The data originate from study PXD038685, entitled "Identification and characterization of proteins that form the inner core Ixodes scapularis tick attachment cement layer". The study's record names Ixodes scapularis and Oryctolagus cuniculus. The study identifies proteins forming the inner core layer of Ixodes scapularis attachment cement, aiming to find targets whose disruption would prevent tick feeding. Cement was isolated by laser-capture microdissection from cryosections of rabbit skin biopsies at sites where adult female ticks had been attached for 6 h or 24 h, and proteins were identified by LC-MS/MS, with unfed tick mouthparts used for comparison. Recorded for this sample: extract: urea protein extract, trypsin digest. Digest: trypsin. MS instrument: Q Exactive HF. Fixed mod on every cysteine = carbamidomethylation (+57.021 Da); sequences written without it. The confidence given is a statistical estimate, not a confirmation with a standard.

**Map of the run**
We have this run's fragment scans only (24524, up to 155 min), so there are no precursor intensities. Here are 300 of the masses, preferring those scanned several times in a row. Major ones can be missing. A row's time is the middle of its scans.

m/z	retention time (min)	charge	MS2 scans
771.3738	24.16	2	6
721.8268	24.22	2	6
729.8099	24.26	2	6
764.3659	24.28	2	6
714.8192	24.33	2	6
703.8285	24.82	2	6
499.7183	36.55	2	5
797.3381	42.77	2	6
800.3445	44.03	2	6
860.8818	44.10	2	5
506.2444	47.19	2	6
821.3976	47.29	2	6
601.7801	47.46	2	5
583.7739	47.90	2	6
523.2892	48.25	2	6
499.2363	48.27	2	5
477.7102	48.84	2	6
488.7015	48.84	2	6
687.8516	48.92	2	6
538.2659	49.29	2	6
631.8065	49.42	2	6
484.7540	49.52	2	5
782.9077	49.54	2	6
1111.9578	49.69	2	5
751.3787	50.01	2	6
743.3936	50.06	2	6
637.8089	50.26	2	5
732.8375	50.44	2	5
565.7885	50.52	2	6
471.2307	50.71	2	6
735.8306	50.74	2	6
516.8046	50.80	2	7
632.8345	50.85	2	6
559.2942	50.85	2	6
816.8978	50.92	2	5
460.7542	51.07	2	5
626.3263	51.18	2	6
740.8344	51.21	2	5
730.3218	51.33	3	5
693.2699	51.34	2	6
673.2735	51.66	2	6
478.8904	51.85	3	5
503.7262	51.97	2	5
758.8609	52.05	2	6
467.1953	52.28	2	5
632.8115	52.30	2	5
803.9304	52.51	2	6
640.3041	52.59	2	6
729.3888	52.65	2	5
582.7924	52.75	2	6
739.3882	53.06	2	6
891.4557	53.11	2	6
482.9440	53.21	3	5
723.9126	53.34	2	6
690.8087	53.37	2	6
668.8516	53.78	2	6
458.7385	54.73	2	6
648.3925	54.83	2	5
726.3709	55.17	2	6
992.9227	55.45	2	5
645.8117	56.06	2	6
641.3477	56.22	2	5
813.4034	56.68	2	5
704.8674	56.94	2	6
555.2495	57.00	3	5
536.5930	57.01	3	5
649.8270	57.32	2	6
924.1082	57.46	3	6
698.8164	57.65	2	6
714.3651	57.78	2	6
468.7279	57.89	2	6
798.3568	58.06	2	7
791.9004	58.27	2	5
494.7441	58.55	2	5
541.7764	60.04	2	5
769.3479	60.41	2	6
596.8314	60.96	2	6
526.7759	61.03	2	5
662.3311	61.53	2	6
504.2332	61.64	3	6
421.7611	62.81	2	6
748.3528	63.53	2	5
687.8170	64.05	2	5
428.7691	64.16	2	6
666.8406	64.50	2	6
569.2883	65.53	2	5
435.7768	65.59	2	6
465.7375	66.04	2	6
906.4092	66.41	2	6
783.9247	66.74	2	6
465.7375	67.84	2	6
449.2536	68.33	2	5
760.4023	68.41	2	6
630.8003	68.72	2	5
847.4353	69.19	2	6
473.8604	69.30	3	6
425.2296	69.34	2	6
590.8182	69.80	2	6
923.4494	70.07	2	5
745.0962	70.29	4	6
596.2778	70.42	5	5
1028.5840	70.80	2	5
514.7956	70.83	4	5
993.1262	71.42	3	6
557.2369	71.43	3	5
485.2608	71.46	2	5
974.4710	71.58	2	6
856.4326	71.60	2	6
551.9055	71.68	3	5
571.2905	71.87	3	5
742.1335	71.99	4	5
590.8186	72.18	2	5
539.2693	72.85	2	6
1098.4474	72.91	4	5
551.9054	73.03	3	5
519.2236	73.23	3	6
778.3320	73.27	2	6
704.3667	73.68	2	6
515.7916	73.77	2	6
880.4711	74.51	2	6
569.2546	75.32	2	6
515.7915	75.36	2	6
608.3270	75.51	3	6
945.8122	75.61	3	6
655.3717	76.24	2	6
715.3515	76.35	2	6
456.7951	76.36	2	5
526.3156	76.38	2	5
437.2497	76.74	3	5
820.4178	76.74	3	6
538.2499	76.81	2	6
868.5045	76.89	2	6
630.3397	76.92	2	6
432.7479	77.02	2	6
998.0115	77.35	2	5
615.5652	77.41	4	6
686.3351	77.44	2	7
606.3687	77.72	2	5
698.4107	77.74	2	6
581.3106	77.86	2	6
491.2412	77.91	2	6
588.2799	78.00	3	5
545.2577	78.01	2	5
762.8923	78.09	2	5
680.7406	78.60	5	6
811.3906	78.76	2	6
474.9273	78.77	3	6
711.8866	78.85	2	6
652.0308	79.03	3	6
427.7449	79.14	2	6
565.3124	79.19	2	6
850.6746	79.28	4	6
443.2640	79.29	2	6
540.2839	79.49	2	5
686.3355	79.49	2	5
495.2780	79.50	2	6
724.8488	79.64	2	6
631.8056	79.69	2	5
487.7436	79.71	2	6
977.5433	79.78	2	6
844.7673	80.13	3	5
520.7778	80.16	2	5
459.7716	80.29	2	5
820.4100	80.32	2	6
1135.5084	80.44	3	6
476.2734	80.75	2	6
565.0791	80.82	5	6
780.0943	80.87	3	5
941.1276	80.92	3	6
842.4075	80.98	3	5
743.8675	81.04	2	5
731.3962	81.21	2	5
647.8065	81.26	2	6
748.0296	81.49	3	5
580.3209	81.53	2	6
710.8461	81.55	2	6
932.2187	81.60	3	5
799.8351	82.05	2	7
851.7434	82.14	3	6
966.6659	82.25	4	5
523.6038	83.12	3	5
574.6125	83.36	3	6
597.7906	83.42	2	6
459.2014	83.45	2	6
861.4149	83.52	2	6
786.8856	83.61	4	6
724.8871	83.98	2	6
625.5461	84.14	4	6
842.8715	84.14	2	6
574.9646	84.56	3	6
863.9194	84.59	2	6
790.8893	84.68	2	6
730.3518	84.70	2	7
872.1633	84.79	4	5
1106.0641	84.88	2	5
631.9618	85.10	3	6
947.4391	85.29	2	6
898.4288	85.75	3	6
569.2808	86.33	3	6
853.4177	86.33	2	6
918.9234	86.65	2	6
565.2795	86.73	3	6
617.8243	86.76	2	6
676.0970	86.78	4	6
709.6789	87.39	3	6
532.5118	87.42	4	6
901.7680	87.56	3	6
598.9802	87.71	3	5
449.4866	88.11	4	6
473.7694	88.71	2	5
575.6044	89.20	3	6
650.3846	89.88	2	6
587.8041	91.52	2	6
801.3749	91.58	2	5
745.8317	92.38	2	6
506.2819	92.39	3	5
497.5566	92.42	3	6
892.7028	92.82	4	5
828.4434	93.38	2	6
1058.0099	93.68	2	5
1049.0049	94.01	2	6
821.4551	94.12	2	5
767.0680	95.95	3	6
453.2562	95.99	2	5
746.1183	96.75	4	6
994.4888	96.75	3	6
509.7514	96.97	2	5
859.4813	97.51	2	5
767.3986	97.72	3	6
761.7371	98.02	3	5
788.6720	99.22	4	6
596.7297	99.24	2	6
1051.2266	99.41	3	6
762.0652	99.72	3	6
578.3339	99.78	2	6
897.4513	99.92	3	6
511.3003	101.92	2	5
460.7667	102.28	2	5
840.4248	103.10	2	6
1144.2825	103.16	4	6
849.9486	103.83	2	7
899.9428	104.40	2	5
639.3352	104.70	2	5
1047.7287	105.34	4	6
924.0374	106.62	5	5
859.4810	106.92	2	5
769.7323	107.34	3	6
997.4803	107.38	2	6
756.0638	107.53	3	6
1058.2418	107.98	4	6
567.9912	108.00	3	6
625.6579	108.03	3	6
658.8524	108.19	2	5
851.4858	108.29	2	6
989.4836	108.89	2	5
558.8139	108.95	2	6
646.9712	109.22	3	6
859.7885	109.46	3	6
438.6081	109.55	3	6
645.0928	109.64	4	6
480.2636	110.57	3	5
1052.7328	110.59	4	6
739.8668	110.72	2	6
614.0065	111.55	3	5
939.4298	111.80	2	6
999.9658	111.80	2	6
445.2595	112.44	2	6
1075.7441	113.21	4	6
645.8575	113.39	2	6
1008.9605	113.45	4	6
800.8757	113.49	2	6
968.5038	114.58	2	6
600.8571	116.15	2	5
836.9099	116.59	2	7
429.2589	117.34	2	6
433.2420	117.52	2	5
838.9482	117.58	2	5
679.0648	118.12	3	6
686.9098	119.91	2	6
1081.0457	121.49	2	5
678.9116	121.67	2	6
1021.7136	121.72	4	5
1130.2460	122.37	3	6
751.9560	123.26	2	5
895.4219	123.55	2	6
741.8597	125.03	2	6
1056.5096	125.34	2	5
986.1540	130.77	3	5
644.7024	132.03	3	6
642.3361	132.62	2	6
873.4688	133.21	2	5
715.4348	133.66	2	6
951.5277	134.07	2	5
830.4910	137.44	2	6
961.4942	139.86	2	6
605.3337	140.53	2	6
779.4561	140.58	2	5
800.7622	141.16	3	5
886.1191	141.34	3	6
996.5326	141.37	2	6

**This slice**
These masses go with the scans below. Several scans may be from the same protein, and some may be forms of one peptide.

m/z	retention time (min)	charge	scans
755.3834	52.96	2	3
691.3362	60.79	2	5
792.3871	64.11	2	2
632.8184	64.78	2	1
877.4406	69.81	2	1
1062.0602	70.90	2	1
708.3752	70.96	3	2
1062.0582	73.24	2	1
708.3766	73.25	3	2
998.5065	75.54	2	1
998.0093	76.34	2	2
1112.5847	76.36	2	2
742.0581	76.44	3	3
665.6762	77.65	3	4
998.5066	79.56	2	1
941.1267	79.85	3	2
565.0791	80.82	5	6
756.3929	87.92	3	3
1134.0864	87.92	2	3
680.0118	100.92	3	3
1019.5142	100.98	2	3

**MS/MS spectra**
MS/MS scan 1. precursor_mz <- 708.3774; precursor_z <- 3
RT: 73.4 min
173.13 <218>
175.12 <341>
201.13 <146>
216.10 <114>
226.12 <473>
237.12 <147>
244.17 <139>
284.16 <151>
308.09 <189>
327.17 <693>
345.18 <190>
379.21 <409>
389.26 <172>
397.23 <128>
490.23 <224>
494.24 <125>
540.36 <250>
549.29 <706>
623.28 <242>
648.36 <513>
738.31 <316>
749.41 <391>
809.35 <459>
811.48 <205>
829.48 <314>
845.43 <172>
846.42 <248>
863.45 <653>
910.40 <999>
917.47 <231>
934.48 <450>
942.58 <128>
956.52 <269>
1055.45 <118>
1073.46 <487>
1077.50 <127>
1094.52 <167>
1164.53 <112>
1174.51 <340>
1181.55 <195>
Putative IDs:
1. KLQAVTTSLSCANTVCTLR (prob. 0.99)
Annotation:
549.29 → y4
863.45 → y7
648.36 → y5
934.48 → y8
749.41 → y6
175.12 → y1
829.48 → b8
540.36 → b5
846.42 → y7-NH3
917.47 → y8-NH3
173.13 → int(VT-CO)
811.48 → b8-H2O
1181.55 → y10
389.26 → y3
845.43 → y7-H2O
1094.52 → y9
201.13 → int(VT)
1077.50 → y9-NH3
216.10 → int(NT)
1164.53 → y10-NH3

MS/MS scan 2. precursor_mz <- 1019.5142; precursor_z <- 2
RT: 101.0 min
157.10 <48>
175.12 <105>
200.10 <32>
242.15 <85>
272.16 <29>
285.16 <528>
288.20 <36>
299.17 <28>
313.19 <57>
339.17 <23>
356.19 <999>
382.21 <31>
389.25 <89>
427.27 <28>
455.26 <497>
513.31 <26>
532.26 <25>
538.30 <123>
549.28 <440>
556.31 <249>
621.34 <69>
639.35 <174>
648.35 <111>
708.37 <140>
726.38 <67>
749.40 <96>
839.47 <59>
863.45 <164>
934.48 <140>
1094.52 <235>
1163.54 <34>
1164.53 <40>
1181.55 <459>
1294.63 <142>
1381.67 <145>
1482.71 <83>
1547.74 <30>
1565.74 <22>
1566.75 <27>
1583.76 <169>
Against scan 1, the neutral mass is about 85.10 Da lighter. Recurring here: scan 1's y3, y4, y5, y6, y7, y8, y9 and y10. Shifted by that mass: that scan's b5 to 455.26 (b4 here).
Putative IDs:
1. (+43.01)-LQAVTTSLSCANTVCTLR (prob. 0.90)
Annotation:
356.19 → b3
285.16 → b2
455.26 → b4
1181.55 → y10
549.28 → y4
556.31 → b5
1094.52 → y9
639.35 → b6-H2O
1583.76 → y14
863.45 → y7
1381.67 → y12
1294.63 → y11
934.48 → y8
538.30 → b5-H2O
648.35 → y5
175.12 → y1
749.40 → y6
389.25 → y3
1482.71 → y13
726.38 → b7-H2O
839.47 → b8-H2O
157.10 → b1
1164.53 → y10-NH3
288.20 → y2
1163.54 → y10-H2O
200.10 → int(QA)
272.16 → int(AVT)
427.27 → a4
299.17 → int(QAV)
1566.75 → y14-H2O isotope
532.26 → y4-NH3
339.17 → b3-NH3
1565.74 → y14-H2O

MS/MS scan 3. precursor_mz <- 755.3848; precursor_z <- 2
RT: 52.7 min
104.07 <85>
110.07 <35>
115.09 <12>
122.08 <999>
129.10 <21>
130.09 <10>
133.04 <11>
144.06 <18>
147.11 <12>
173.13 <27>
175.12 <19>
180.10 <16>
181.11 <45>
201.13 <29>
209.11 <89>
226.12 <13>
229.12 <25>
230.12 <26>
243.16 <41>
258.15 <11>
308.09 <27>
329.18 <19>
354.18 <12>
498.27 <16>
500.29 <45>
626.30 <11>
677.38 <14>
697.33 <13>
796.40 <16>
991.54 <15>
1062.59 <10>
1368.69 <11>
Putative IDs:
1. SLSCANTVCTLRK (prob. 0.90)
Annotation:
201.13 → b2
173.13 → a2
129.10 → y1-H2O
991.54 → y8
677.38 → y5
147.11 → y1
133.04 → imm C(cam)
1062.59 → y9
130.09 → y1-NH3

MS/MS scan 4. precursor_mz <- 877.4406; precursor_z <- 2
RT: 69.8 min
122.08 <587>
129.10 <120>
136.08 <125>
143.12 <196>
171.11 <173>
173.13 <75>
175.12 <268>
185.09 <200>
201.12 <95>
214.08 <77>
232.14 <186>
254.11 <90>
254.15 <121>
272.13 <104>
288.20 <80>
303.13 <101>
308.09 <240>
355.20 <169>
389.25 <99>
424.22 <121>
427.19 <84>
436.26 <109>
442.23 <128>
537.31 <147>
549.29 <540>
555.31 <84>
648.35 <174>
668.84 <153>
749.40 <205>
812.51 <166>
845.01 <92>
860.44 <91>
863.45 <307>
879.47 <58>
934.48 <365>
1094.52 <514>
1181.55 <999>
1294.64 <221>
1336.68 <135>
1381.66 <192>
Relative to scan 1, the neutral mass is about 369.24 Da lighter. Shared peaks include scan 1's y3, y4, y5, y6, y7, y8, y9 and y10. Moved by the same mass: that scan's b5 to 171.11 (b2 here).
Putative IDs:
1. AVTTSLSCANTVCTLR (prob. 0.99)
Annotation:
1181.55 → y10
549.29 → y4
1094.52 → y9
934.48 → y8
863.45 → y7
175.12 → y1
1294.64 → y11
749.40 → y6
143.12 → a2
1381.66 → y12
648.35 → y5
171.11 → b2
355.20 → b4-H2O
442.23 → b5-H2O
254.15 → b3-H2O
389.25 → y3
201.12 → int(VT)
555.31 → b6-H2O
288.20 → y2
173.13 → int(VT-CO)

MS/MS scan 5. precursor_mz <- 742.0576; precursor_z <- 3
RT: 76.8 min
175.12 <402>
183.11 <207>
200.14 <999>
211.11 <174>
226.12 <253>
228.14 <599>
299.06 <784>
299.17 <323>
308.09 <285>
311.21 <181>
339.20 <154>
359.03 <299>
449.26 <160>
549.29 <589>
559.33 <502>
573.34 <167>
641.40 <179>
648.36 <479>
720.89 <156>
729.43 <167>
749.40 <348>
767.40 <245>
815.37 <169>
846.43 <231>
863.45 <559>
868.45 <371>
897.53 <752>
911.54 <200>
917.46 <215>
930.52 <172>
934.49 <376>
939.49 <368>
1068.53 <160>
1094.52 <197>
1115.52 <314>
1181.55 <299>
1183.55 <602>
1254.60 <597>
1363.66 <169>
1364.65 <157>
Compared with scan 1, this peptide measures about 101.04 Da heavier. Recurring here: that scan's y1, y4, y5, y6, y7, y8, y9 and y10. Shifted by that mass: that scan's b5 to 641.40 (b6 here).
Putative IDs:
1. TKLQAVTTSLSCANTVCTLR (prob. 0.99)
Annotation:
549.29 → y4
863.45 → y7
648.36 → y5
175.12 → y1
934.49 → y8
749.40 → y6
299.17 → int(QAV)
1181.55 → y10
917.46 → y8-NH3
1094.52 → y9
641.40 → b6
1363.66 → y12-H2O
1364.65 → y12-NH3

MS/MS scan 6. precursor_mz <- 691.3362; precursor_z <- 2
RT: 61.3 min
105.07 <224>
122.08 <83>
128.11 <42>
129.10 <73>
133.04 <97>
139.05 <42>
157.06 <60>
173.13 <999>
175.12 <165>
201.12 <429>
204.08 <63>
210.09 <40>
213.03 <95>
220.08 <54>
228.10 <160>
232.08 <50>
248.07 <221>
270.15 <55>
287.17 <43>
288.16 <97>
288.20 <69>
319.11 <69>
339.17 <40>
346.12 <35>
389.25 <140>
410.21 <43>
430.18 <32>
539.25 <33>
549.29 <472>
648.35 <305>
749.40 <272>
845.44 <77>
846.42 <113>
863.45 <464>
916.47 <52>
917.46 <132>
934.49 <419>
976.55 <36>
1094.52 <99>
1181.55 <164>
Relative to scan 3, this peptide measures about 128.10 Da lighter. The peaks in common include that scan's b2. Moved by the same mass: scan 3's y5 to 549.29 (y4 here), y8 to 863.45 (y7 here), y9 to 934.49 (y8 here).
Putative IDs:
1. SLSCANTVCTLR (prob. 0.99)
Annotation:
173.13 → a2
549.29 → y4
863.45 → y7
201.12 → b2
934.49 → y8
648.35 → y5
749.40 → y6
248.07 → int(SC)
175.12 → y1
1181.55 → y10
389.25 → y3
917.46 → y8-NH3
846.42 → y7-NH3
1094.52 → y9
133.04 → imm C(cam)
288.16 → b3
845.44 → y7-H2O
319.11 → int(SCA)
288.20 → y2
204.08 → int(CA-CO)
270.15 → b3-H2O
220.08 → int(SC-CO)
916.47 → y8-H2O
232.08 → int(CA)
346.12 → int(CAN)
539.25 → y9-NH3++
430.18 → b4-H2O

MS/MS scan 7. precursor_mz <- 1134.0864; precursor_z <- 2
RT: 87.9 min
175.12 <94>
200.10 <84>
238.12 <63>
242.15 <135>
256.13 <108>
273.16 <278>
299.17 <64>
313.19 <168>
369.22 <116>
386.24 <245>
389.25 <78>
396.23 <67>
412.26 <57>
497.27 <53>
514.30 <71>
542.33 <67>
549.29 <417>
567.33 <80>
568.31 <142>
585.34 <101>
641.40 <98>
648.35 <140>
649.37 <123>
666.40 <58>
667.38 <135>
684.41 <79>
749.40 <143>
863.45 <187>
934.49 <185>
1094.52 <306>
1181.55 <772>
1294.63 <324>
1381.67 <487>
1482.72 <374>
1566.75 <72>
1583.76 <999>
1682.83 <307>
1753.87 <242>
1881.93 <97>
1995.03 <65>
Against scan 5, the neutral mass is about 43.01 Da heavier. The peaks in common include scan 5's y1, y4, y5, y6, y7, y8, y9 and y10. Moved by the same mass: that scan's b6 to 684.41.
Putative IDs:
1. TK(+43.01)LQAVTTSLSCANTVCTLR (prob. 0.90)
Annotation:
1583.76 → y14
1181.55 → y10
1381.67 → y12
549.29 → y4
1482.72 → y13
1294.63 → y11
1682.83 → y15
1094.52 → y9
273.16 → b2
386.24 → b3
1753.87 → y16
863.45 → y7
934.49 → y8
313.19 → int(LQA)
749.40 → y6
568.31 → b5-NH3
648.35 → y5
667.38 → b6-NH3
242.15 → int(LQ)
369.22 → b3-NH3
256.13 → b2-NH3
585.34 → b5
1881.93 → y17
175.12 → y1
200.10 → int(QA)
567.33 → b5-H2O
684.41 → b6
389.25 → y3
1566.75 → y14-NH3
514.30 → b4
1995.03 → y18
299.17 → int(QAV)
666.40 → b6-H2O
412.26 → int(LQAV)
497.27 → b4-NH3

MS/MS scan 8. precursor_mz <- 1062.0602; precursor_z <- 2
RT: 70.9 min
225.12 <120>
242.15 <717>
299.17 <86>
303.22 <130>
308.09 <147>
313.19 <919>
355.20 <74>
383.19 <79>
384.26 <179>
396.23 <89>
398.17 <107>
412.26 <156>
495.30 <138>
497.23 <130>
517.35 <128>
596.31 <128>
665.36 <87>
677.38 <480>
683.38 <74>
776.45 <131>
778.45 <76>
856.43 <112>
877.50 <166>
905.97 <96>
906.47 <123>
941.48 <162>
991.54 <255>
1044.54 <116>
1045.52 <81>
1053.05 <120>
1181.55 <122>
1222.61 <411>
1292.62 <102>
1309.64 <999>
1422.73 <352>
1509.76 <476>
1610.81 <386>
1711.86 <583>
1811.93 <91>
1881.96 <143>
Putative IDs:
1. LQAVTTSLSCANTVCTLRK (prob. 0.99)
Annotation:
1309.64 → y11
313.19 → b3
242.15 → b2
1711.86 → y15
677.38 → y5
1509.76 → y13
1222.61 → y10
1610.81 → y14
1422.73 → y12
991.54 → y8
384.26 → a4
877.50 → y7
941.48 → y17++
412.26 → b4
1881.96 → y17
495.30 → b5-H2O
776.45 → y6
303.22 → y2
517.35 → y4
906.47 → y16++ isotope
1053.05 → precursor-H2O++
225.12 → b2-NH3
856.43 → y15++
1292.62 → y11-NH3
905.97 → y16++
299.17 → int(QAV)
683.38 → b7-H2O

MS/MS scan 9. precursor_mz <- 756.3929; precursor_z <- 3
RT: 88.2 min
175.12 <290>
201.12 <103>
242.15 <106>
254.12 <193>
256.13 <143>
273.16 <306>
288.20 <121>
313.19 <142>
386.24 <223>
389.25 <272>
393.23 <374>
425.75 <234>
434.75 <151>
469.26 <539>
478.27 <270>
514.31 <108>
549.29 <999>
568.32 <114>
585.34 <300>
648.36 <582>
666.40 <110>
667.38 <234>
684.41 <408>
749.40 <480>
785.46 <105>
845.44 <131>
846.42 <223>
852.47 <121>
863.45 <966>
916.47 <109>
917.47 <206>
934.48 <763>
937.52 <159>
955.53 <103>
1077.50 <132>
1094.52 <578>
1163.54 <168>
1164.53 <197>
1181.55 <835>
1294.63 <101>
Putative IDs:
1. TK(+43.01)LQAVTTSLSCANTVCTLR (prob. 0.50)
2. (+43.01)-TKLQAVTTSLSCANTVCTLR (prob. 0.40)
Annotation (top candidate):
549.29 → y4
863.45 → y7
1181.55 → y10
934.48 → y8
648.36 → y5
1094.52 → y9
749.40 → y6
684.41 → b6
393.23 → b7++
273.16 → b2
585.34 → b5
175.12 → y1
389.25 → y3
478.27 → b9-H2O++
667.38 → b6-NH3
386.24 → b3
846.42 → y7-NH3
917.47 → y8-NH3
1164.53 → y10-NH3
1163.54 → y10-H2O
434.75 → b8-H2O++
256.13 → b2-NH3
313.19 → int(LQA)
1077.50 → y9-NH3
845.44 → y7-H2O
288.20 → y2
568.32 → b5-NH3
666.40 → b6-H2O
916.47 → y8-H2O
514.31 → b4
242.15 → int(LQ)
785.46 → b7
201.12 → int(VT)
955.53 → b9-H2O
1294.63 → y11

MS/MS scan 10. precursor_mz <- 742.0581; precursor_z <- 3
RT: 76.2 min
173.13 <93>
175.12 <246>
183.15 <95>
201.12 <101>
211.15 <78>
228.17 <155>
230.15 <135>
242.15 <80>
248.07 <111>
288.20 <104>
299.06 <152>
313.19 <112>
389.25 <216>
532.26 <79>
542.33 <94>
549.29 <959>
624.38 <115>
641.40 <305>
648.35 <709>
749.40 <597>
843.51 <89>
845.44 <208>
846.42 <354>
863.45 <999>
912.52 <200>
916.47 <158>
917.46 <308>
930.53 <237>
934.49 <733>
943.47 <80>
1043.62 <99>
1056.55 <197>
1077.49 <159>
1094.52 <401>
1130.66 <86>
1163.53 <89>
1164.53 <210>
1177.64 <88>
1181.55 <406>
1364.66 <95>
The same precursor as scan 5. The peaks in common include scan 5's y1, y4, y5, y6, y7, y8, y9 and y10.
Putative IDs:
1. TKLQAVTTSLSCANTVCTLR (prob. 0.99)
Annotation:
863.45 → y7
549.29 → y4
934.49 → y8
648.35 → y5
749.40 → y6
1181.55 → y10
1094.52 → y9
846.42 → y7-NH3
917.46 → y8-NH3
641.40 → b6
175.12 → y1
930.53 → b9
389.25 → y3
1164.53 → y10-NH3
845.44 → y7-H2O
912.52 → b9-H2O
1077.49 → y9-NH3
916.47 → y8-H2O
230.15 → b2
624.38 → b6-NH3
313.19 → int(LQA)
248.07 → int(SC)
288.20 → y2
201.12 → int(VT)
1043.62 → b10
542.33 → b5
173.13 → int(VT-CO)
843.51 → b8
1163.53 → y10-H2O
1130.66 → b11
242.15 → int(LQ)
532.26 → y4-NH3

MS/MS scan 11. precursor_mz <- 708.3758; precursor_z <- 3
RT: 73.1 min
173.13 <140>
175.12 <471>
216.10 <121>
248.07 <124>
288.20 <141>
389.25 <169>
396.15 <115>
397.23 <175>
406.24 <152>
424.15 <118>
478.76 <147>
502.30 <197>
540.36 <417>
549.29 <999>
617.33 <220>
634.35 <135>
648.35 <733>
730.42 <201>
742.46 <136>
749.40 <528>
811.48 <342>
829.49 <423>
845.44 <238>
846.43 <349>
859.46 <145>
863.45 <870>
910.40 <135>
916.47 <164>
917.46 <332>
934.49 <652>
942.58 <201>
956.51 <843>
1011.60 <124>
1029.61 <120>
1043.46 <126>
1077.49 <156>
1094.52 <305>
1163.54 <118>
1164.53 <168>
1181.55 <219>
Same precursor as scan 1 and at about the same time. The peaks in common include that scan's y3, y4, y5, y6, y7, y8, y9 and y10.
Putative IDs:
1. KLQAVTTSLSCANTVCTLR (prob. 0.99)
Annotation:
549.29 → y4
863.45 → y7
648.35 → y5
934.49 → y8
749.40 → y6
175.12 → y1
829.49 → b8
540.36 → b5
846.43 → y7-NH3
811.48 → b8-H2O
917.46 → y8-NH3
1094.52 → y9
845.44 → y7-H2O
1181.55 → y10
942.58 → b9
389.25 → y3
1164.53 → y10-NH3
916.47 → y8-H2O
1077.49 → y9-NH3
406.24 → b8-H2O++
288.20 → y2
742.46 → b7
248.07 → int(SC)
1011.60 → b10-H2O
216.10 → int(NT)
1029.61 → b10
1163.54 → y10-H2O

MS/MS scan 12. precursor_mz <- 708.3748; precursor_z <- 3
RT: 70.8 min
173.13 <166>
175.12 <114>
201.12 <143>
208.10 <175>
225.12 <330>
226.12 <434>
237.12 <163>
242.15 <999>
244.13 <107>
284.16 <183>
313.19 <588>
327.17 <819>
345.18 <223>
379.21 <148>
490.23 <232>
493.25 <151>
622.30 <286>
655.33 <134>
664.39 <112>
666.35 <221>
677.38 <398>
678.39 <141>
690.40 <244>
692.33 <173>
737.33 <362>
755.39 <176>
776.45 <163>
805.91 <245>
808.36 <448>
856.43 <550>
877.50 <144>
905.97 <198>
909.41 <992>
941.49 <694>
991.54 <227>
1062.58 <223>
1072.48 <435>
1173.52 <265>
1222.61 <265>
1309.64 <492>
Same neutral mass as scan 8, at another charge and at about the same time. Recurring here: that scan's y6, y7, y8, y10, y11, y15++, y16++ and y17++.
Putative IDs:
1. LQAVTTSLSCANTVCTLRK (prob. 0.99)
Annotation:
242.15 → b2
941.49 → y17++
313.19 → b3
856.43 → y15++
1309.64 → y11
677.38 → y5
225.12 → b2-NH3
1222.61 → y10
805.91 → y14++
991.54 → y8
1062.58 → y9
905.97 → y16++
755.39 → y13++
173.13 → int(VT-CO)
776.45 → y6
877.50 → y7
201.12 → int(VT)
655.33 → y11++

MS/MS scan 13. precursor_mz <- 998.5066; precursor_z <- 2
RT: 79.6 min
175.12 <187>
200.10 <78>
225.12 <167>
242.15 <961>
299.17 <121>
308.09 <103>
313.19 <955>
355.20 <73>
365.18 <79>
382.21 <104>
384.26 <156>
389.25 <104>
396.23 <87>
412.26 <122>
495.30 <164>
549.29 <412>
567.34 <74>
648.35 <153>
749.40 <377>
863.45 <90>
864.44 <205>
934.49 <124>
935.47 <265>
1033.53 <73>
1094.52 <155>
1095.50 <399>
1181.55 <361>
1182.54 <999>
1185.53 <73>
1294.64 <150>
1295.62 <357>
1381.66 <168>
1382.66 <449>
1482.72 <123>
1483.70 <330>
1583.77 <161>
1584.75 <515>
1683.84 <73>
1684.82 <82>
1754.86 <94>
Compared with scan 2, the neutral mass is about 42.02 Da lighter. Shared peaks include that scan's y1, y3, y4, y5 and y6.
Putative IDs:
1. LQAVTTSLSCAN(+0.98)TVCTLR (prob. 0.95)
Annotation:
1182.54 → y10
242.15 → b2
313.19 → b3
1584.75 → y14
1382.66 → y12
549.29 → y4
1095.50 → y9
749.40 → y6
1295.62 → y11
1483.70 → y13
935.47 → y8
864.44 → y7
175.12 → y1
225.12 → b2-NH3
495.30 → b5-H2O
384.26 → a4
648.35 → y5
412.26 → b4
299.17 → int(QAV)
389.25 → y3
1754.86 → y16
200.10 → int(QA)
1683.84 → y15

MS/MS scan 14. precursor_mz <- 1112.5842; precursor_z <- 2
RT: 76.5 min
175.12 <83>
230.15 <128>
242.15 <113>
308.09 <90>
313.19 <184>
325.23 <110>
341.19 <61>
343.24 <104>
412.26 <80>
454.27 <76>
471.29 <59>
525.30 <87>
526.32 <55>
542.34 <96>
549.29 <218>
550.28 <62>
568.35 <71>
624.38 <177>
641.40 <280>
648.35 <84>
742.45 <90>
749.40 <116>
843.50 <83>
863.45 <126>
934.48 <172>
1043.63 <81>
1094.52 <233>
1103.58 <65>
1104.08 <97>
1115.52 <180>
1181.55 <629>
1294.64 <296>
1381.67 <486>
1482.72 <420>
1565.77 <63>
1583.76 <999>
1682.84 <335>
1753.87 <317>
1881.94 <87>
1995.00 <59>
Same neutral mass as scan 10, in a different charge state and at about the same time. Recurring here: that scan's y1, y4, y5, y6, y7, y8, y9 and y10.
Putative IDs:
1. TKLQAVTTSLSCANTVCTLR (prob. 0.99)
Annotation:
1583.76 → y14
1181.55 → y10
1381.67 → y12
1482.72 → y13
1682.84 → y15
1753.87 → y16
1294.64 → y11
641.40 → b6
1094.52 → y9
549.29 → y4
313.19 → int(LQA)
624.38 → b6-NH3
934.48 → y8
230.15 → b2
863.45 → y7
749.40 → y6
242.15 → int(LQ)
325.23 → b3-H2O
343.24 → b3
1104.08 → precursor-NH3++
542.34 → b5
742.45 → b7
1881.94 → y17
525.30 → b5-NH3
648.35 → y5
175.12 → y1
843.50 → b8
1043.63 → b10
412.26 → int(LQAV)
454.27 → b4-NH3
1103.58 → precursor-H2O++
1565.77 → y14-H2O
471.29 → b4

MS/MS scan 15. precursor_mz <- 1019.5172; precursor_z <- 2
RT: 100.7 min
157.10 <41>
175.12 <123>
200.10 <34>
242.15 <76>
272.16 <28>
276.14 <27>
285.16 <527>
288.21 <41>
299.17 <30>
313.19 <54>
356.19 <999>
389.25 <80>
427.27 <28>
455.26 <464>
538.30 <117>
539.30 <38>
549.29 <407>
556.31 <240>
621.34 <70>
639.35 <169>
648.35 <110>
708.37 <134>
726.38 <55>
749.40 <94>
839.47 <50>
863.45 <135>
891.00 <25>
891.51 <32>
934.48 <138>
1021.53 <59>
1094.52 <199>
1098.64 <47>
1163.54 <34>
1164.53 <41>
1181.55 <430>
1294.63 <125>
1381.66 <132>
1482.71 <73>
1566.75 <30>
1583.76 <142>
The same precursor as scan 2 and at about the same time. The peaks in common include scan 2's y7, y8, y9, y10, y11, y12, y13 and y14.
Putative IDs:
1. (+43.01)-LQAVTTSLSCANTVCTLR (prob. 0.90)
Annotation:
356.19 → b3
285.16 → b2
455.26 → b4
1181.55 → y10
549.29 → y4
556.31 → b5
1094.52 → y9
639.35 → b6-H2O
1583.76 → y14
934.48 → y8
863.45 → y7
1381.66 → y12
1294.63 → y11
175.12 → y1
538.30 → b5-H2O
648.35 → y5
749.40 → y6
389.25 → y3
1482.71 → y13
726.38 → b7-H2O
839.47 → b8-H2O
157.10 → b1
1164.53 → y10-NH3
288.21 → y2
1163.54 → y10-H2O
200.10 → int(QA)
299.17 → int(QAV)
427.27 → a4
272.16 → int(AVT)

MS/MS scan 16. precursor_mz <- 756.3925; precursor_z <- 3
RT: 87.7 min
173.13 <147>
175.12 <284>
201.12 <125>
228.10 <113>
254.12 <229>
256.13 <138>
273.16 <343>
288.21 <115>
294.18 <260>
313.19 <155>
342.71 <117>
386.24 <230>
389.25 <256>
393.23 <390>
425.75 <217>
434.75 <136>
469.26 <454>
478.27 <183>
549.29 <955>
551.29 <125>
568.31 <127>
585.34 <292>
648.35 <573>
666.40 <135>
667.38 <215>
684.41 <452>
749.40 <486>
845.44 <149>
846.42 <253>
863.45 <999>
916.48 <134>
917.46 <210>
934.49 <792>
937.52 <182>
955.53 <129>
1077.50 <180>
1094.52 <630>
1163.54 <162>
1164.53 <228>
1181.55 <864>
Putative IDs:
1. TK(+43.01)LQAVTTSLSCANTVCTLR (prob. 0.45)
2. (+43.01)-TKLQAVTTSLSCANTVCTLR (prob. 0.40)
Annotation (top candidate):
863.45 → y7
549.29 → y4
1181.55 → y10
934.49 → y8
1094.52 → y9
648.35 → y5
749.40 → y6
684.41 → b6
393.23 → b7++
273.16 → b2
585.34 → b5
175.12 → y1
389.25 → y3
846.42 → y7-NH3
386.24 → b3
1164.53 → y10-NH3
667.38 → b6-NH3
917.46 → y8-NH3
478.27 → b9-H2O++
1077.50 → y9-NH3
1163.54 → y10-H2O
313.19 → int(LQA)
845.44 → y7-H2O
173.13 → int(VT-CO)
256.13 → b2-NH3
434.75 → b8-H2O++
666.40 → b6-H2O
916.48 → y8-H2O
955.53 → b9-H2O
568.31 → b5-NH3
201.12 → int(VT)
342.71 → b6++
288.21 → y2

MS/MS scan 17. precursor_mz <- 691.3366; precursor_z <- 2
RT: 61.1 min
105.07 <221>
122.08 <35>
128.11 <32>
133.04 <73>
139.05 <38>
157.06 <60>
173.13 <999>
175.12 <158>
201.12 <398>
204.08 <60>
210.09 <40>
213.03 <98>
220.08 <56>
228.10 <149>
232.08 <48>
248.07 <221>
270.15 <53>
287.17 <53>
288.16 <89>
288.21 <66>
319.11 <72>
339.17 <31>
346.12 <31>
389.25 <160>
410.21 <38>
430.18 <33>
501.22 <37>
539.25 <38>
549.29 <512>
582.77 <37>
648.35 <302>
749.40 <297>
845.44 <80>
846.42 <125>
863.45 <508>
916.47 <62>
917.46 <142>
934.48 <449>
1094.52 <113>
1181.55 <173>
The same precursor as scan 6 and at about the same time. Recurring here: that scan's y3, y4, y5, y6, y7, y8, y9 and y10.
Putative IDs:
1. SLSCANTVCTLR (prob. 0.99)
Annotation:
173.13 → a2
549.29 → y4
863.45 → y7
934.48 → y8
201.12 → b2
648.35 → y5
749.40 → y6
248.07 → int(SC)
1181.55 → y10
389.25 → y3
175.12 → y1
917.46 → y8-NH3
846.42 → y7-NH3
1094.52 → y9
288.16 → b3
845.44 → y7-H2O
133.04 → imm C(cam)
319.11 → int(SCA)
288.21 → y2
916.47 → y8-H2O
204.08 → int(CA-CO)
220.08 → int(SC-CO)
270.15 → b3-H2O
232.08 → int(CA)
539.25 → y9-NH3++
582.77 → y10-NH3++
501.22 → b5-H2O
430.18 → b4-H2O
346.12 → int(CAN)

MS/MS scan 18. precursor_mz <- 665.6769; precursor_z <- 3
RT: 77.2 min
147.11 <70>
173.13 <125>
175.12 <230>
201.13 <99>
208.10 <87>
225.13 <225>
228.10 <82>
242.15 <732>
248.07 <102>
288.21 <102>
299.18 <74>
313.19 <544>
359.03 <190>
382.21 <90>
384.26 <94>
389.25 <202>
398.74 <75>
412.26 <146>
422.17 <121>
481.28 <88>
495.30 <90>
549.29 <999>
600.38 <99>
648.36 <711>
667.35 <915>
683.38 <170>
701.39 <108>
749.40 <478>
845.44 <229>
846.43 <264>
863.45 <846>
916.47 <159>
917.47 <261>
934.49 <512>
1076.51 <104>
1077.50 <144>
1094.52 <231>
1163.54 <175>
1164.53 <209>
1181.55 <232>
Compared with scan 13, this peptide measures about 0.99 Da lighter. The peaks in common include that scan's b2, b3, b4, y1, y3, y4, y5 and y6. Shifted by that mass: scan 13's y7 to 863.45, y8 to 934.49, y9 to 1094.52, y10 to 1181.55.
Putative IDs:
1. LQAVTTSLSCANTVCTLR (prob. 0.99)
Annotation:
549.29 → y4
863.45 → y7
242.15 → b2
648.36 → y5
313.19 → b3
934.49 → y8
749.40 → y6
846.43 → y7-NH3
917.47 → y8-NH3
1181.55 → y10
1094.52 → y9
175.12 → y1
845.44 → y7-H2O
225.13 → b2-NH3
1164.53 → y10-NH3
389.25 → y3
1163.54 → y10-H2O
683.38 → b7-H2O
916.47 → y8-H2O
412.26 → b4
1077.50 → y9-NH3
173.13 → int(VT-CO)
701.39 → b7
1076.51 → y9-H2O
288.21 → y2
248.07 → int(SC)
201.13 → int(VT)
384.26 → a4
495.30 → b5-H2O
299.18 → int(QAV)

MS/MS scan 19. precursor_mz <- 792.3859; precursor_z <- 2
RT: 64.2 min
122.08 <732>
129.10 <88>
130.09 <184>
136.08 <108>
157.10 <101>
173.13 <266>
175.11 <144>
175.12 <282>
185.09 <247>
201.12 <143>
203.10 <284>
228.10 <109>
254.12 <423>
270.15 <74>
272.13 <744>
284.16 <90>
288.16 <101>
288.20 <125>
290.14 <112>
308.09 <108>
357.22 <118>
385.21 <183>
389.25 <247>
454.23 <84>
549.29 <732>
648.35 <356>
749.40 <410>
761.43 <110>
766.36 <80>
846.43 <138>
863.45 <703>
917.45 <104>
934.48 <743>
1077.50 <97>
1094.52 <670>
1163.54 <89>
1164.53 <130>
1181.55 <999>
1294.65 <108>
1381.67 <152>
Compared with scan 4, the neutral mass is about 170.11 Da lighter. Recurring here: scan 4's y5, y6, y7, y8, y9, y10, y11 and y12.
Putative IDs:
1. TTSLSCANTVCTLR (prob. 0.99)
Annotation:
1181.55 → y10
272.13 → b3-H2O
934.48 → y8
549.29 → y4
863.45 → y7
1094.52 → y9
749.40 → y6
648.35 → y5
203.10 → b2
175.12 → y1
173.13 → int(SL-CO)
185.09 → b2-H2O
389.25 → y3
385.21 → b4-H2O
1381.67 → y12
175.11 → a2
201.12 → int(SL)
846.43 → y7-NH3
1164.53 → y10-NH3
288.20 → y2
290.14 → b3
1294.65 → y11
917.45 → y8-NH3
288.16 → int(SLS)
1077.50 → y9-NH3
1163.54 → y10-H2O
270.15 → int(SLS-H2O)

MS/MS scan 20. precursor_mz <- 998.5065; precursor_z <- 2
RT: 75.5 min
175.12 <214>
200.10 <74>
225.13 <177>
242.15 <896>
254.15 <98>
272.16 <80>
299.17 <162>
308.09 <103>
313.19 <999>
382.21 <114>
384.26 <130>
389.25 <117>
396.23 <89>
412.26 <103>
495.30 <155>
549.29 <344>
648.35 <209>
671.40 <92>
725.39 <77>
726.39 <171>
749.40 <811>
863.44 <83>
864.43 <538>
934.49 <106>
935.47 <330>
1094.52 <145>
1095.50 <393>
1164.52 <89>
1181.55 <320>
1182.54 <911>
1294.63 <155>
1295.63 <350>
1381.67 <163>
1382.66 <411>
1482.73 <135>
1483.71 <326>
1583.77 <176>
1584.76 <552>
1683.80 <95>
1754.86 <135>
The same precursor as scan 13, but 4 min earlier. The peaks in common include that scan's y9, y10, y11, y12, y13, y14, y15 and y16.
Putative IDs:
1. LQAVTTSLSCAN(+0.98)TVCTLR (prob. 0.99)
Annotation:
313.19 → b3
1182.54 → y10
242.15 → b2
749.40 → y6
1584.76 → y14
864.43 → y7
1382.66 → y12
1095.50 → y9
1295.63 → y11
549.29 → y4
935.47 → y8
1483.71 → y13
175.12 → y1
648.35 → y5
225.13 → b2-NH3
299.17 → int(QAV)
495.30 → b5-H2O
1754.86 → y16
384.26 → a4
389.25 → y3
412.26 → b4
254.15 → int(AVT-H2O)
1683.80 → y15
1164.52 → y10-H2O
272.16 → int(AVT)
200.10 → int(QA)

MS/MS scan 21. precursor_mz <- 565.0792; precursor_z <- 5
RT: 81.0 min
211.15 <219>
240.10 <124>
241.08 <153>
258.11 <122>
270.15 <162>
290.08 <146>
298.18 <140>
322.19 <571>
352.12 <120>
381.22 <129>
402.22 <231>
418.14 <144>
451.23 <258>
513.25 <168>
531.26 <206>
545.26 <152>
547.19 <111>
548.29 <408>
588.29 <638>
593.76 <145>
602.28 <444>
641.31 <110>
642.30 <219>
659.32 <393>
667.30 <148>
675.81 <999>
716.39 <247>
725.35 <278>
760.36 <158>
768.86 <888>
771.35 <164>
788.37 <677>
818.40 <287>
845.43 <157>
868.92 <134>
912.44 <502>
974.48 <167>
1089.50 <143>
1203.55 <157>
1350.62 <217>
Putative IDs:
1. KLCEQEPLSTVSVFNDEEKHEFR (prob. 0.99)
Annotation:
675.81 → y10++
768.86 → y12++
788.37 → b6
588.29 → y4
322.19 → y2
912.44 → y15++
602.28 → y9++
659.32 → b5
818.40 → y13++
725.35 → y11++
451.23 → y3
716.39 → y5
402.22 → b3
642.30 → b5-NH3
211.15 → int(PL)
1350.62 → y10
531.26 → b4
513.25 → b4-H2O
974.48 → y7
771.35 → b6-NH3
845.43 → y6
1203.55 → y9
545.26 → y8++
667.30 → y10-NH3++
290.08 → int(CE)
593.76 → y9-NH3++
418.14 → int(CEQ)
1089.50 → y8
298.18 → int(PLS)
868.92 → y14++
240.10 → int(EQ-H2O)
258.11 → int(EQ)
547.19 → int(CEQE)
641.31 → b5-H2O

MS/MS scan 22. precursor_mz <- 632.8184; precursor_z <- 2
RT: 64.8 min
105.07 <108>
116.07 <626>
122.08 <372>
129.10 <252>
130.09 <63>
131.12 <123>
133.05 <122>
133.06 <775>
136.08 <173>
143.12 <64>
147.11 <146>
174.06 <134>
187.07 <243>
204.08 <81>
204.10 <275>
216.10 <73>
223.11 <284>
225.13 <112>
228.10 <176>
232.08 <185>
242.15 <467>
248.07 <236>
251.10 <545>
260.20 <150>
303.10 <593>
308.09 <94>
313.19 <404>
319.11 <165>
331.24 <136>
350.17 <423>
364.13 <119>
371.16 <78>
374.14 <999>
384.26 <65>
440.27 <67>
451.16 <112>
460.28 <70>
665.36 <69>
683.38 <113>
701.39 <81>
Compared with scan 18, this peptide measures about 730.39 Da lighter. The peaks in common include scan 18's b2, b3 and b7. Shifted by that mass: that scan's y7 to 133.06 (y1 here), y8 to 204.10 (y2 here), y9 to 364.13 (y3 here), y10 to 451.16 (y4 here).
Putative IDs:
1. LQAVTTSLSCAN (prob. 0.99)
Annotation:
133.06 → y1
242.15 → b2
313.19 → b3
204.10 → y2
187.07 → y2-NH3
319.11 → int(SCA)
133.05 → imm C(cam)
364.13 → y3
683.38 → b7-H2O
451.16 → y4
225.13 → b2-NH3
701.39 → b7

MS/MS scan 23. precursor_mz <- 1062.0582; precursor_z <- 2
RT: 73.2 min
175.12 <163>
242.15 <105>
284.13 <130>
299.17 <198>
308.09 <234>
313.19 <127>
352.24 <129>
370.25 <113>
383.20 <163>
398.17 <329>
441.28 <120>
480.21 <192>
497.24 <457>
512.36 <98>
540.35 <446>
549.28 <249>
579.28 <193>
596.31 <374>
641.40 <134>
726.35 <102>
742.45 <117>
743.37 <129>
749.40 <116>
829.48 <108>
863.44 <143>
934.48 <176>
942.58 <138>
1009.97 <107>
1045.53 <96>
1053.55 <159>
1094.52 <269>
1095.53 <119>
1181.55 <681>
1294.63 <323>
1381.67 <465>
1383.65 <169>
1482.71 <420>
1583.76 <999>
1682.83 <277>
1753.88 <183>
The same neutral mass as scan 11, at another charge and at about the same time. Recurring here: that scan's b8, y1, y4, y6, y7, y8, y9 and y10.
Putative IDs:
1. KLQAVTTSLSCANTVCTLR (prob. 0.98)
Annotation:
1583.76 → y14
1181.55 → y10
1381.67 → y12
540.35 → b5
1482.71 → y13
1294.63 → y11
1682.83 → y15
1094.52 → y9
549.28 → y4
299.17 → int(QAV)
1753.88 → y16
934.48 → y8
175.12 → y1
1053.55 → precursor-NH3++
863.44 → y7
641.40 → b6
352.24 → b3-H2O
313.19 → int(LQA)
441.28 → b4
742.45 → b7
749.40 → y6
370.25 → b3
829.48 → b8
242.15 → int(LQ)
512.36 → a5

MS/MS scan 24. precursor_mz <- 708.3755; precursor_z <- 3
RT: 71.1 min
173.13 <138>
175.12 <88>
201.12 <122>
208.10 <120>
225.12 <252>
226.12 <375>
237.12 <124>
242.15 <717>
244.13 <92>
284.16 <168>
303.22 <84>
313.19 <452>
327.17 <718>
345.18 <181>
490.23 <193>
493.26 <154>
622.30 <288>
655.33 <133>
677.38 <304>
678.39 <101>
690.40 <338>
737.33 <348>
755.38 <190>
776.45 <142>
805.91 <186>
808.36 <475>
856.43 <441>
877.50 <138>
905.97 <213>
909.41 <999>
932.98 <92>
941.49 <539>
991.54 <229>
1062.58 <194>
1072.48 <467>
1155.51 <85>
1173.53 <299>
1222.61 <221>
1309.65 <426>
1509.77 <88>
Same neutral mass as scan 8, in a different charge state and at about the same time. Recurring here: that scan's y7, y8, y10, y11, y13, y15++, y16++ and y17++.
Putative IDs:
1. LQAVTTSLSCANTVCTLRK (prob. 0.99)
Annotation:
242.15 → b2
941.49 → y17++
313.19 → b3
856.43 → y15++
1309.65 → y11
677.38 → y5
225.12 → b2-NH3
991.54 → y8
1222.61 → y10
905.97 → y16++
1062.58 → y9
755.38 → y13++
805.91 → y14++
776.45 → y6
173.13 → int(VT-CO)
877.50 → y7
655.33 → y11++
201.12 → int(VT)
932.98 → y17-NH3++
1509.77 → y13
303.22 → y2

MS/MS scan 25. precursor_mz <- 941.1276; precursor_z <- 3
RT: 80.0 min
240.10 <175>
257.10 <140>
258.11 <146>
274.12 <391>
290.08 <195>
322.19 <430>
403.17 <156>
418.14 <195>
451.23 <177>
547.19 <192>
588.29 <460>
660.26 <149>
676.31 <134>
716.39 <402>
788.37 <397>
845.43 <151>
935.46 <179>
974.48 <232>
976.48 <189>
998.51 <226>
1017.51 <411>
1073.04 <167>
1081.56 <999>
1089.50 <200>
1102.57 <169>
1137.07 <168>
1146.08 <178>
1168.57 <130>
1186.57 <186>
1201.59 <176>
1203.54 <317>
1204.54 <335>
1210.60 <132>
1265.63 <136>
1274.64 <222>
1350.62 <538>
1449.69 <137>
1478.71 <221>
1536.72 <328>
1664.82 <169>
The same neutral mass as scan 21, at another charge. Recurring here: that scan's y3, y4, y5, y6, y7, y8, y9 and y10.
Putative IDs:
1. KLCEQEPLSTVSVFNDEEKHEFR (prob. 0.99)
Annotation:
1350.62 → y10
588.29 → y4
322.19 → y2
1017.51 → y17++
716.39 → y5
788.37 → b6
274.12 → int(LC)
1204.54 → y9 isotope
1536.72 → y12
1203.54 → y9
974.48 → y7
998.51 → b8
1089.50 → y8
290.08 → int(CE)
418.14 → int(CEQ)
547.19 → int(CEQE)
935.46 → precursor-NH3+++
451.23 → y3
240.10 → int(EQ-H2O)
403.17 → int(LCE)
845.43 → y6
258.11 → int(EQ)
1449.69 → y11
1168.57 → b10-H2O

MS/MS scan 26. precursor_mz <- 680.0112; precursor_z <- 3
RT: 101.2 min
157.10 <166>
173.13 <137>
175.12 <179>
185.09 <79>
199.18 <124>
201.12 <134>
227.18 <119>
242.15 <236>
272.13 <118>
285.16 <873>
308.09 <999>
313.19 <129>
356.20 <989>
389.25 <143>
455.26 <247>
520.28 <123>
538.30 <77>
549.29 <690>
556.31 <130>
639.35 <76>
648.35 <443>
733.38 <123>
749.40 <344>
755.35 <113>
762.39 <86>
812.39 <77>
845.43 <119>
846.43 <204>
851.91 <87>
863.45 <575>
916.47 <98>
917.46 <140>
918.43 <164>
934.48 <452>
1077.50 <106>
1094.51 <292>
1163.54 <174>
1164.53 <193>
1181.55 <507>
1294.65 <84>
Same neutral mass as scan 2, at another charge and at about the same time. The peaks in common include that scan's y3, y4, y5, y6, y7, y8, y9 and y10.
Putative IDs:
1. (+43.01)-LQAVTTSLSCANTVCTLR (prob. 0.90)
Annotation:
356.20 → b3
285.16 → b2
549.29 → y4
863.45 → y7
1181.55 → y10
934.48 → y8
648.35 → y5
749.40 → y6
1094.51 → y9
455.26 → b4
1164.53 → y10-NH3
175.12 → y1
1163.54 → y10-H2O
157.10 → b1
389.25 → y3
917.46 → y8-NH3
173.13 → int(VT-CO)
201.12 → int(VT)
556.31 → b5
845.43 → y7-H2O
1077.50 → y9-NH3
916.47 → y8-H2O
538.30 → b5-H2O
639.35 → b6-H2O

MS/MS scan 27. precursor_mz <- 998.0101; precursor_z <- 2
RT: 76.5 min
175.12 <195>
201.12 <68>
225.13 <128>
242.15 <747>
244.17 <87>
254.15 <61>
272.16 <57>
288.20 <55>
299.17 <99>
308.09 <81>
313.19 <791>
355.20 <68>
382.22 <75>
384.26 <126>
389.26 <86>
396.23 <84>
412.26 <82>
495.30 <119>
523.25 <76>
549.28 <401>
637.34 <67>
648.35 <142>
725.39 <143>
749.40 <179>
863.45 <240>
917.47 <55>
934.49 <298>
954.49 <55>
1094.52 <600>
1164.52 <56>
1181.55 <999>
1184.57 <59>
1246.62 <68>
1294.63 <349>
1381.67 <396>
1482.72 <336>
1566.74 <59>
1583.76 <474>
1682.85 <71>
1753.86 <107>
The same neutral mass as scan 18, in a different charge state. Shared peaks include scan 18's y3, y4, y5, y6, y7, y8, y9 and y10.
Putative IDs:
1. LQAVTTSLSCANTVCTLR (prob. 0.99)
Annotation:
1181.55 → y10
313.19 → b3
242.15 → b2
1094.52 → y9
1583.76 → y14
549.28 → y4
1381.67 → y12
1294.63 → y11
1482.72 → y13
934.49 → y8
863.45 → y7
175.12 → y1
749.40 → y6
648.35 → y5
225.13 → b2-NH3
384.26 → a4
495.30 → b5-H2O
1753.86 → y16
299.17 → int(QAV)
389.26 → y3
412.26 → b4
1682.85 → y15
201.12 → int(VT)
1246.62 → b12
254.15 → int(AVT-H2O)
1566.74 → y14-NH3
272.16 → int(AVT)
1164.52 → y10-NH3
288.20 → y2
917.47 → y8-NH3

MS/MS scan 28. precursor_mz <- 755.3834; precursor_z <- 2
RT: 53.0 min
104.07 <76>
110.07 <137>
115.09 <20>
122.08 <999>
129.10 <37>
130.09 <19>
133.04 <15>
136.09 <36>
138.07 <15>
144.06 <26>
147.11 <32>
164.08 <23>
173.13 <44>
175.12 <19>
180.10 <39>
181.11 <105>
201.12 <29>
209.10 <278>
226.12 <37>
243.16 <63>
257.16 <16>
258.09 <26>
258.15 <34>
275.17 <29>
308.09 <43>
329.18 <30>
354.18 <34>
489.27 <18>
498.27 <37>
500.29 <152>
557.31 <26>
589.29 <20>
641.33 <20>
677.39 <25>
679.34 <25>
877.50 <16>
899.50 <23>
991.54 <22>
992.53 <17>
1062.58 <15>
Same precursor as scan 3 and at about the same time. The peaks in common include scan 3's b2, y1, y5, y8 and y9.
Putative IDs:
1. SLSCANTVCTLRK (prob. 0.90)
Annotation:
173.13 → a2
129.10 → y1-H2O
147.11 → y1
201.12 → b2
677.39 → y5
991.54 → y8
130.09 → y1-NH3
877.50 → y7
1062.58 → y9
133.04 → imm C(cam)

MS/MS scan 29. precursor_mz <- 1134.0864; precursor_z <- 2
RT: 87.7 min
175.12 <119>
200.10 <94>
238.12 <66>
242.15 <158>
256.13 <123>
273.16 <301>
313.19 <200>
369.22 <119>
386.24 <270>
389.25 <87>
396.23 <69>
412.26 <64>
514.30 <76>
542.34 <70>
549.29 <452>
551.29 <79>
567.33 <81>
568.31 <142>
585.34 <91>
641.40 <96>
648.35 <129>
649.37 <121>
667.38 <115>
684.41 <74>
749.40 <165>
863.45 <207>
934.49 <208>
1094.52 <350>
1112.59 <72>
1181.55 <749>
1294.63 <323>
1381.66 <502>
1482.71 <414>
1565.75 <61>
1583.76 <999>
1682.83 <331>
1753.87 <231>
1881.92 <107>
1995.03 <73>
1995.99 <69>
Same precursor as scan 7 and at about the same time. Shared peaks include scan 7's y11, y12, y13, y14, y15, y16, y17 and y18.
Putative IDs:
1. TK(+43.01)LQAVTTSLSCANTVCTLR (prob. 0.90)
Annotation:
1583.76 → y14
1181.55 → y10
1381.66 → y12
549.29 → y4
1482.71 → y13
1094.52 → y9
1682.83 → y15
1294.63 → y11
273.16 → b2
386.24 → b3
1753.87 → y16
934.49 → y8
863.45 → y7
313.19 → int(LQA)
749.40 → y6
242.15 → int(LQ)
568.31 → b5-NH3
648.35 → y5
256.13 → b2-NH3
369.22 → b3-NH3
175.12 → y1
667.38 → b6-NH3
1881.92 → y17
200.10 → int(QA)
585.34 → b5
389.25 → y3
567.33 → b5-H2O
514.30 → b4
684.41 → b6
1995.03 → y18
412.26 → int(LQAV)
1565.75 → y14-H2O

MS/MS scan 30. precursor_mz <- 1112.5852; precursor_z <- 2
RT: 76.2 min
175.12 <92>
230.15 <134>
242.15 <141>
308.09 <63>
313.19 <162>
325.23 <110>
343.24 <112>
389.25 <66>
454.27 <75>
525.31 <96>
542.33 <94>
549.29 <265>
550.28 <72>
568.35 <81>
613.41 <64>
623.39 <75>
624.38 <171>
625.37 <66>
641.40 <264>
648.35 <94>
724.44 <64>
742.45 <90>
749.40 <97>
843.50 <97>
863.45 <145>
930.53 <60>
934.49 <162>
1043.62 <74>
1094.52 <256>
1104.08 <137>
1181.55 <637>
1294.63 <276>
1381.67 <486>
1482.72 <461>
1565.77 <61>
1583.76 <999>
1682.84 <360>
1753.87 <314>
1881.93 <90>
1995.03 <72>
Same precursor as scan 14 and at about the same time. The peaks in common include scan 14's y10, y11, y12, y13, y14, y15, y16 and y17.
Putative IDs:
1. TKLQAVTTSLSCANTVCTLR (prob. 0.99)
Annotation:
1583.76 → y14
1181.55 → y10
1381.67 → y12
1482.72 → y13
1682.84 → y15
1753.87 → y16
1294.63 → y11
549.29 → y4
641.40 → b6
1094.52 → y9
624.38 → b6-NH3
934.49 → y8
313.19 → int(LQA)
863.45 → y7
242.15 → int(LQ)
1104.08 → precursor-NH3++
230.15 → b2
343.24 → b3
325.23 → b3-H2O
749.40 → y6
843.50 → b8
525.31 → b5-NH3
542.33 → b5
648.35 → y5
175.12 → y1
1881.93 → y17
742.45 → b7
623.39 → b6-H2O
454.27 → b4-NH3
1043.62 → b10
1995.03 → y18
389.25 → y3
613.41 → a6
724.44 → b7-H2O
930.53 → b9

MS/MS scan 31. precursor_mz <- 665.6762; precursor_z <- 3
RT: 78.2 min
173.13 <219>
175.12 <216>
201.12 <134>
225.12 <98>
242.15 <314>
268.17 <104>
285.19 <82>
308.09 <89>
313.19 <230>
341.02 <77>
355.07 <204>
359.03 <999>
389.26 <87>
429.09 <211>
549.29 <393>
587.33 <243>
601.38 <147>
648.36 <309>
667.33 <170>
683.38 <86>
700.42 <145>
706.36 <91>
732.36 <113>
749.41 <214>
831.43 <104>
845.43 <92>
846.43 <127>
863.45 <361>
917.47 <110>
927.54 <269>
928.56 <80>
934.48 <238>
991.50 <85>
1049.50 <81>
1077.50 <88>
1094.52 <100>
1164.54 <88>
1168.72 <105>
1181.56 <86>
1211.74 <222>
Same neutral mass as scan 27, at another charge, but 2 min later. Recurring here: that scan's y1, y3, y4, y5, y7, y8, y9 and y10.
Putative IDs:
1. LQAVTTSLSCANTVCTLR (prob. 0.99)
Annotation:
549.29 → y4
863.45 → y7
242.15 → b2
648.36 → y5
934.48 → y8
313.19 → b3
173.13 → int(VT-CO)
175.12 → y1
201.12 → int(VT)
846.43 → y7-NH3
917.47 → y8-NH3
1094.52 → y9
225.12 → b2-NH3
845.43 → y7-H2O
1164.54 → y10-NH3
1077.50 → y9-NH3
389.26 → y3
1181.56 → y10
683.38 → b7-H2O
285.19 → a3

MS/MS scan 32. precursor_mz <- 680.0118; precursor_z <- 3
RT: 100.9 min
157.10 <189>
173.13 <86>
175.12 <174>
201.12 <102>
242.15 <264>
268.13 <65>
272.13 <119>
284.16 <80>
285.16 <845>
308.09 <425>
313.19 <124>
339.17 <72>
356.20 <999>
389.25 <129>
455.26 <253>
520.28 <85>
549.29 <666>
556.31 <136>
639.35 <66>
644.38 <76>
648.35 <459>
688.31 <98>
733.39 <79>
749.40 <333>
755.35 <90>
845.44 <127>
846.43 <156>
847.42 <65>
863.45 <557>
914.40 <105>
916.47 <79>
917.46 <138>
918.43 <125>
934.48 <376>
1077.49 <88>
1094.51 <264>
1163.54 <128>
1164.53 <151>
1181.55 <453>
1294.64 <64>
Same neutral mass as scan 2, in a different charge state and at about the same time. Shared peaks include that scan's y4, y5, y6, y7, y8, y9, y10 and y11.
Putative IDs:
1. (+43.01)-LQAVTTSLSCANTVCTLR (prob. 0.90)
Annotation:
356.20 → b3
285.16 → b2
549.29 → y4
863.45 → y7
648.35 → y5
1181.55 → y10
934.48 → y8
749.40 → y6
1094.51 → y9
455.26 → b4
157.10 → b1
175.12 → y1
1164.53 → y10-NH3
917.46 → y8-NH3
556.31 → b5
389.25 → y3
1163.54 → y10-H2O
845.44 → y7-H2O
201.12 → int(VT)
1077.49 → y9-NH3
173.13 → int(VT-CO)
916.47 → y8-H2O
339.17 → b3-NH3
639.35 → b6-H2O
268.13 → b2-NH3
1294.64 → y11

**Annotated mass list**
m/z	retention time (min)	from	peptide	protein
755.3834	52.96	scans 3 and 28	SLSCANTVCTLRK	Ricinusin, putative (B7QMQ5)
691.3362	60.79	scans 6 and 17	SLSCANTVCTLR	Ricinusin, putative (B7QMQ5)
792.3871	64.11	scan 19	TTSLSCANTVCTLR	Ricinusin, putative (B7QMQ5)
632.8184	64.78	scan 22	LQAVTTSLSCAN	Ricinusin, putative (B7QMQ5)
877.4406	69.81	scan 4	AVTTSLSCANTVCTLR	Ricinusin, putative (B7QMQ5)
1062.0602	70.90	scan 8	LQAVTTSLSCANTVCTLRK	Ricinusin, putative (B7QMQ5)
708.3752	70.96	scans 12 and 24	LQAVTTSLSCANTVCTLRK	Ricinusin, putative (B7QMQ5)
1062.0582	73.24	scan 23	KLQAVTTSLSCANTVCTLR	Ricinusin, putative (B7QMQ5)
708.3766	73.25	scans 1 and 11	KLQAVTTSLSCANTVCTLR	Ricinusin, putative (B7QMQ5)
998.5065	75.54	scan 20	LQAVTTSLSCAN(+0.98)TVCTLR	Ricinusin, putative (B7QMQ5)
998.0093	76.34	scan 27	LQAVTTSLSCANTVCTLR	Ricinusin, putative (B7QMQ5)
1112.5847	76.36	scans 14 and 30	TKLQAVTTSLSCANTVCTLR	Ricinusin, putative (B7QMQ5)
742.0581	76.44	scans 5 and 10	TKLQAVTTSLSCANTVCTLR	Ricinusin, putative (B7QMQ5)
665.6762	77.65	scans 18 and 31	LQAVTTSLSCANTVCTLR	Ricinusin, putative (B7QMQ5)
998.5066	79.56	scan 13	LQAVTTSLSCAN(+0.98)TVCTLR	Ricinusin, putative (B7QMQ5)
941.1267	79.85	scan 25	KLCEQEPLSTVSVFNDEEKHEFR	Ricinusin, putative (B7QMQ5)
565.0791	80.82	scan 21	KLCEQEPLSTVSVFNDEEKHEFR	Ricinusin, putative (B7QMQ5)
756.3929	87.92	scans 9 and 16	TK(+43.01)LQAVTTSLSCANTVCTLR (site uncertain)	Ricinusin, putative (B7QMQ5)
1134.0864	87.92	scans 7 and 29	TK(+43.01)LQAVTTSLSCANTVCTLR	Ricinusin, putative (B7QMQ5)
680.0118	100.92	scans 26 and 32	(+43.01)-LQAVTTSLSCANTVCTLR	Ricinusin, putative (B7QMQ5)
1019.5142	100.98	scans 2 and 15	(+43.01)-LQAVTTSLSCANTVCTLR	Ricinusin, putative (B7QMQ5)

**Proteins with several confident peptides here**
- Scans 1, 2, 3, 4, 5, 6, 7, 8, 9, 10, 11, 12, 13, 14, 15, 16, 17, 18, 19, 20, 21, 22, 23, 24, 25, 26, 27, 28, 29, 30, 31 and 32: 10 peptides of Ricinusin, putative (IscW_ISCW023901, B7QMQ5). These scans cover residues 61-103 of its 124 residues.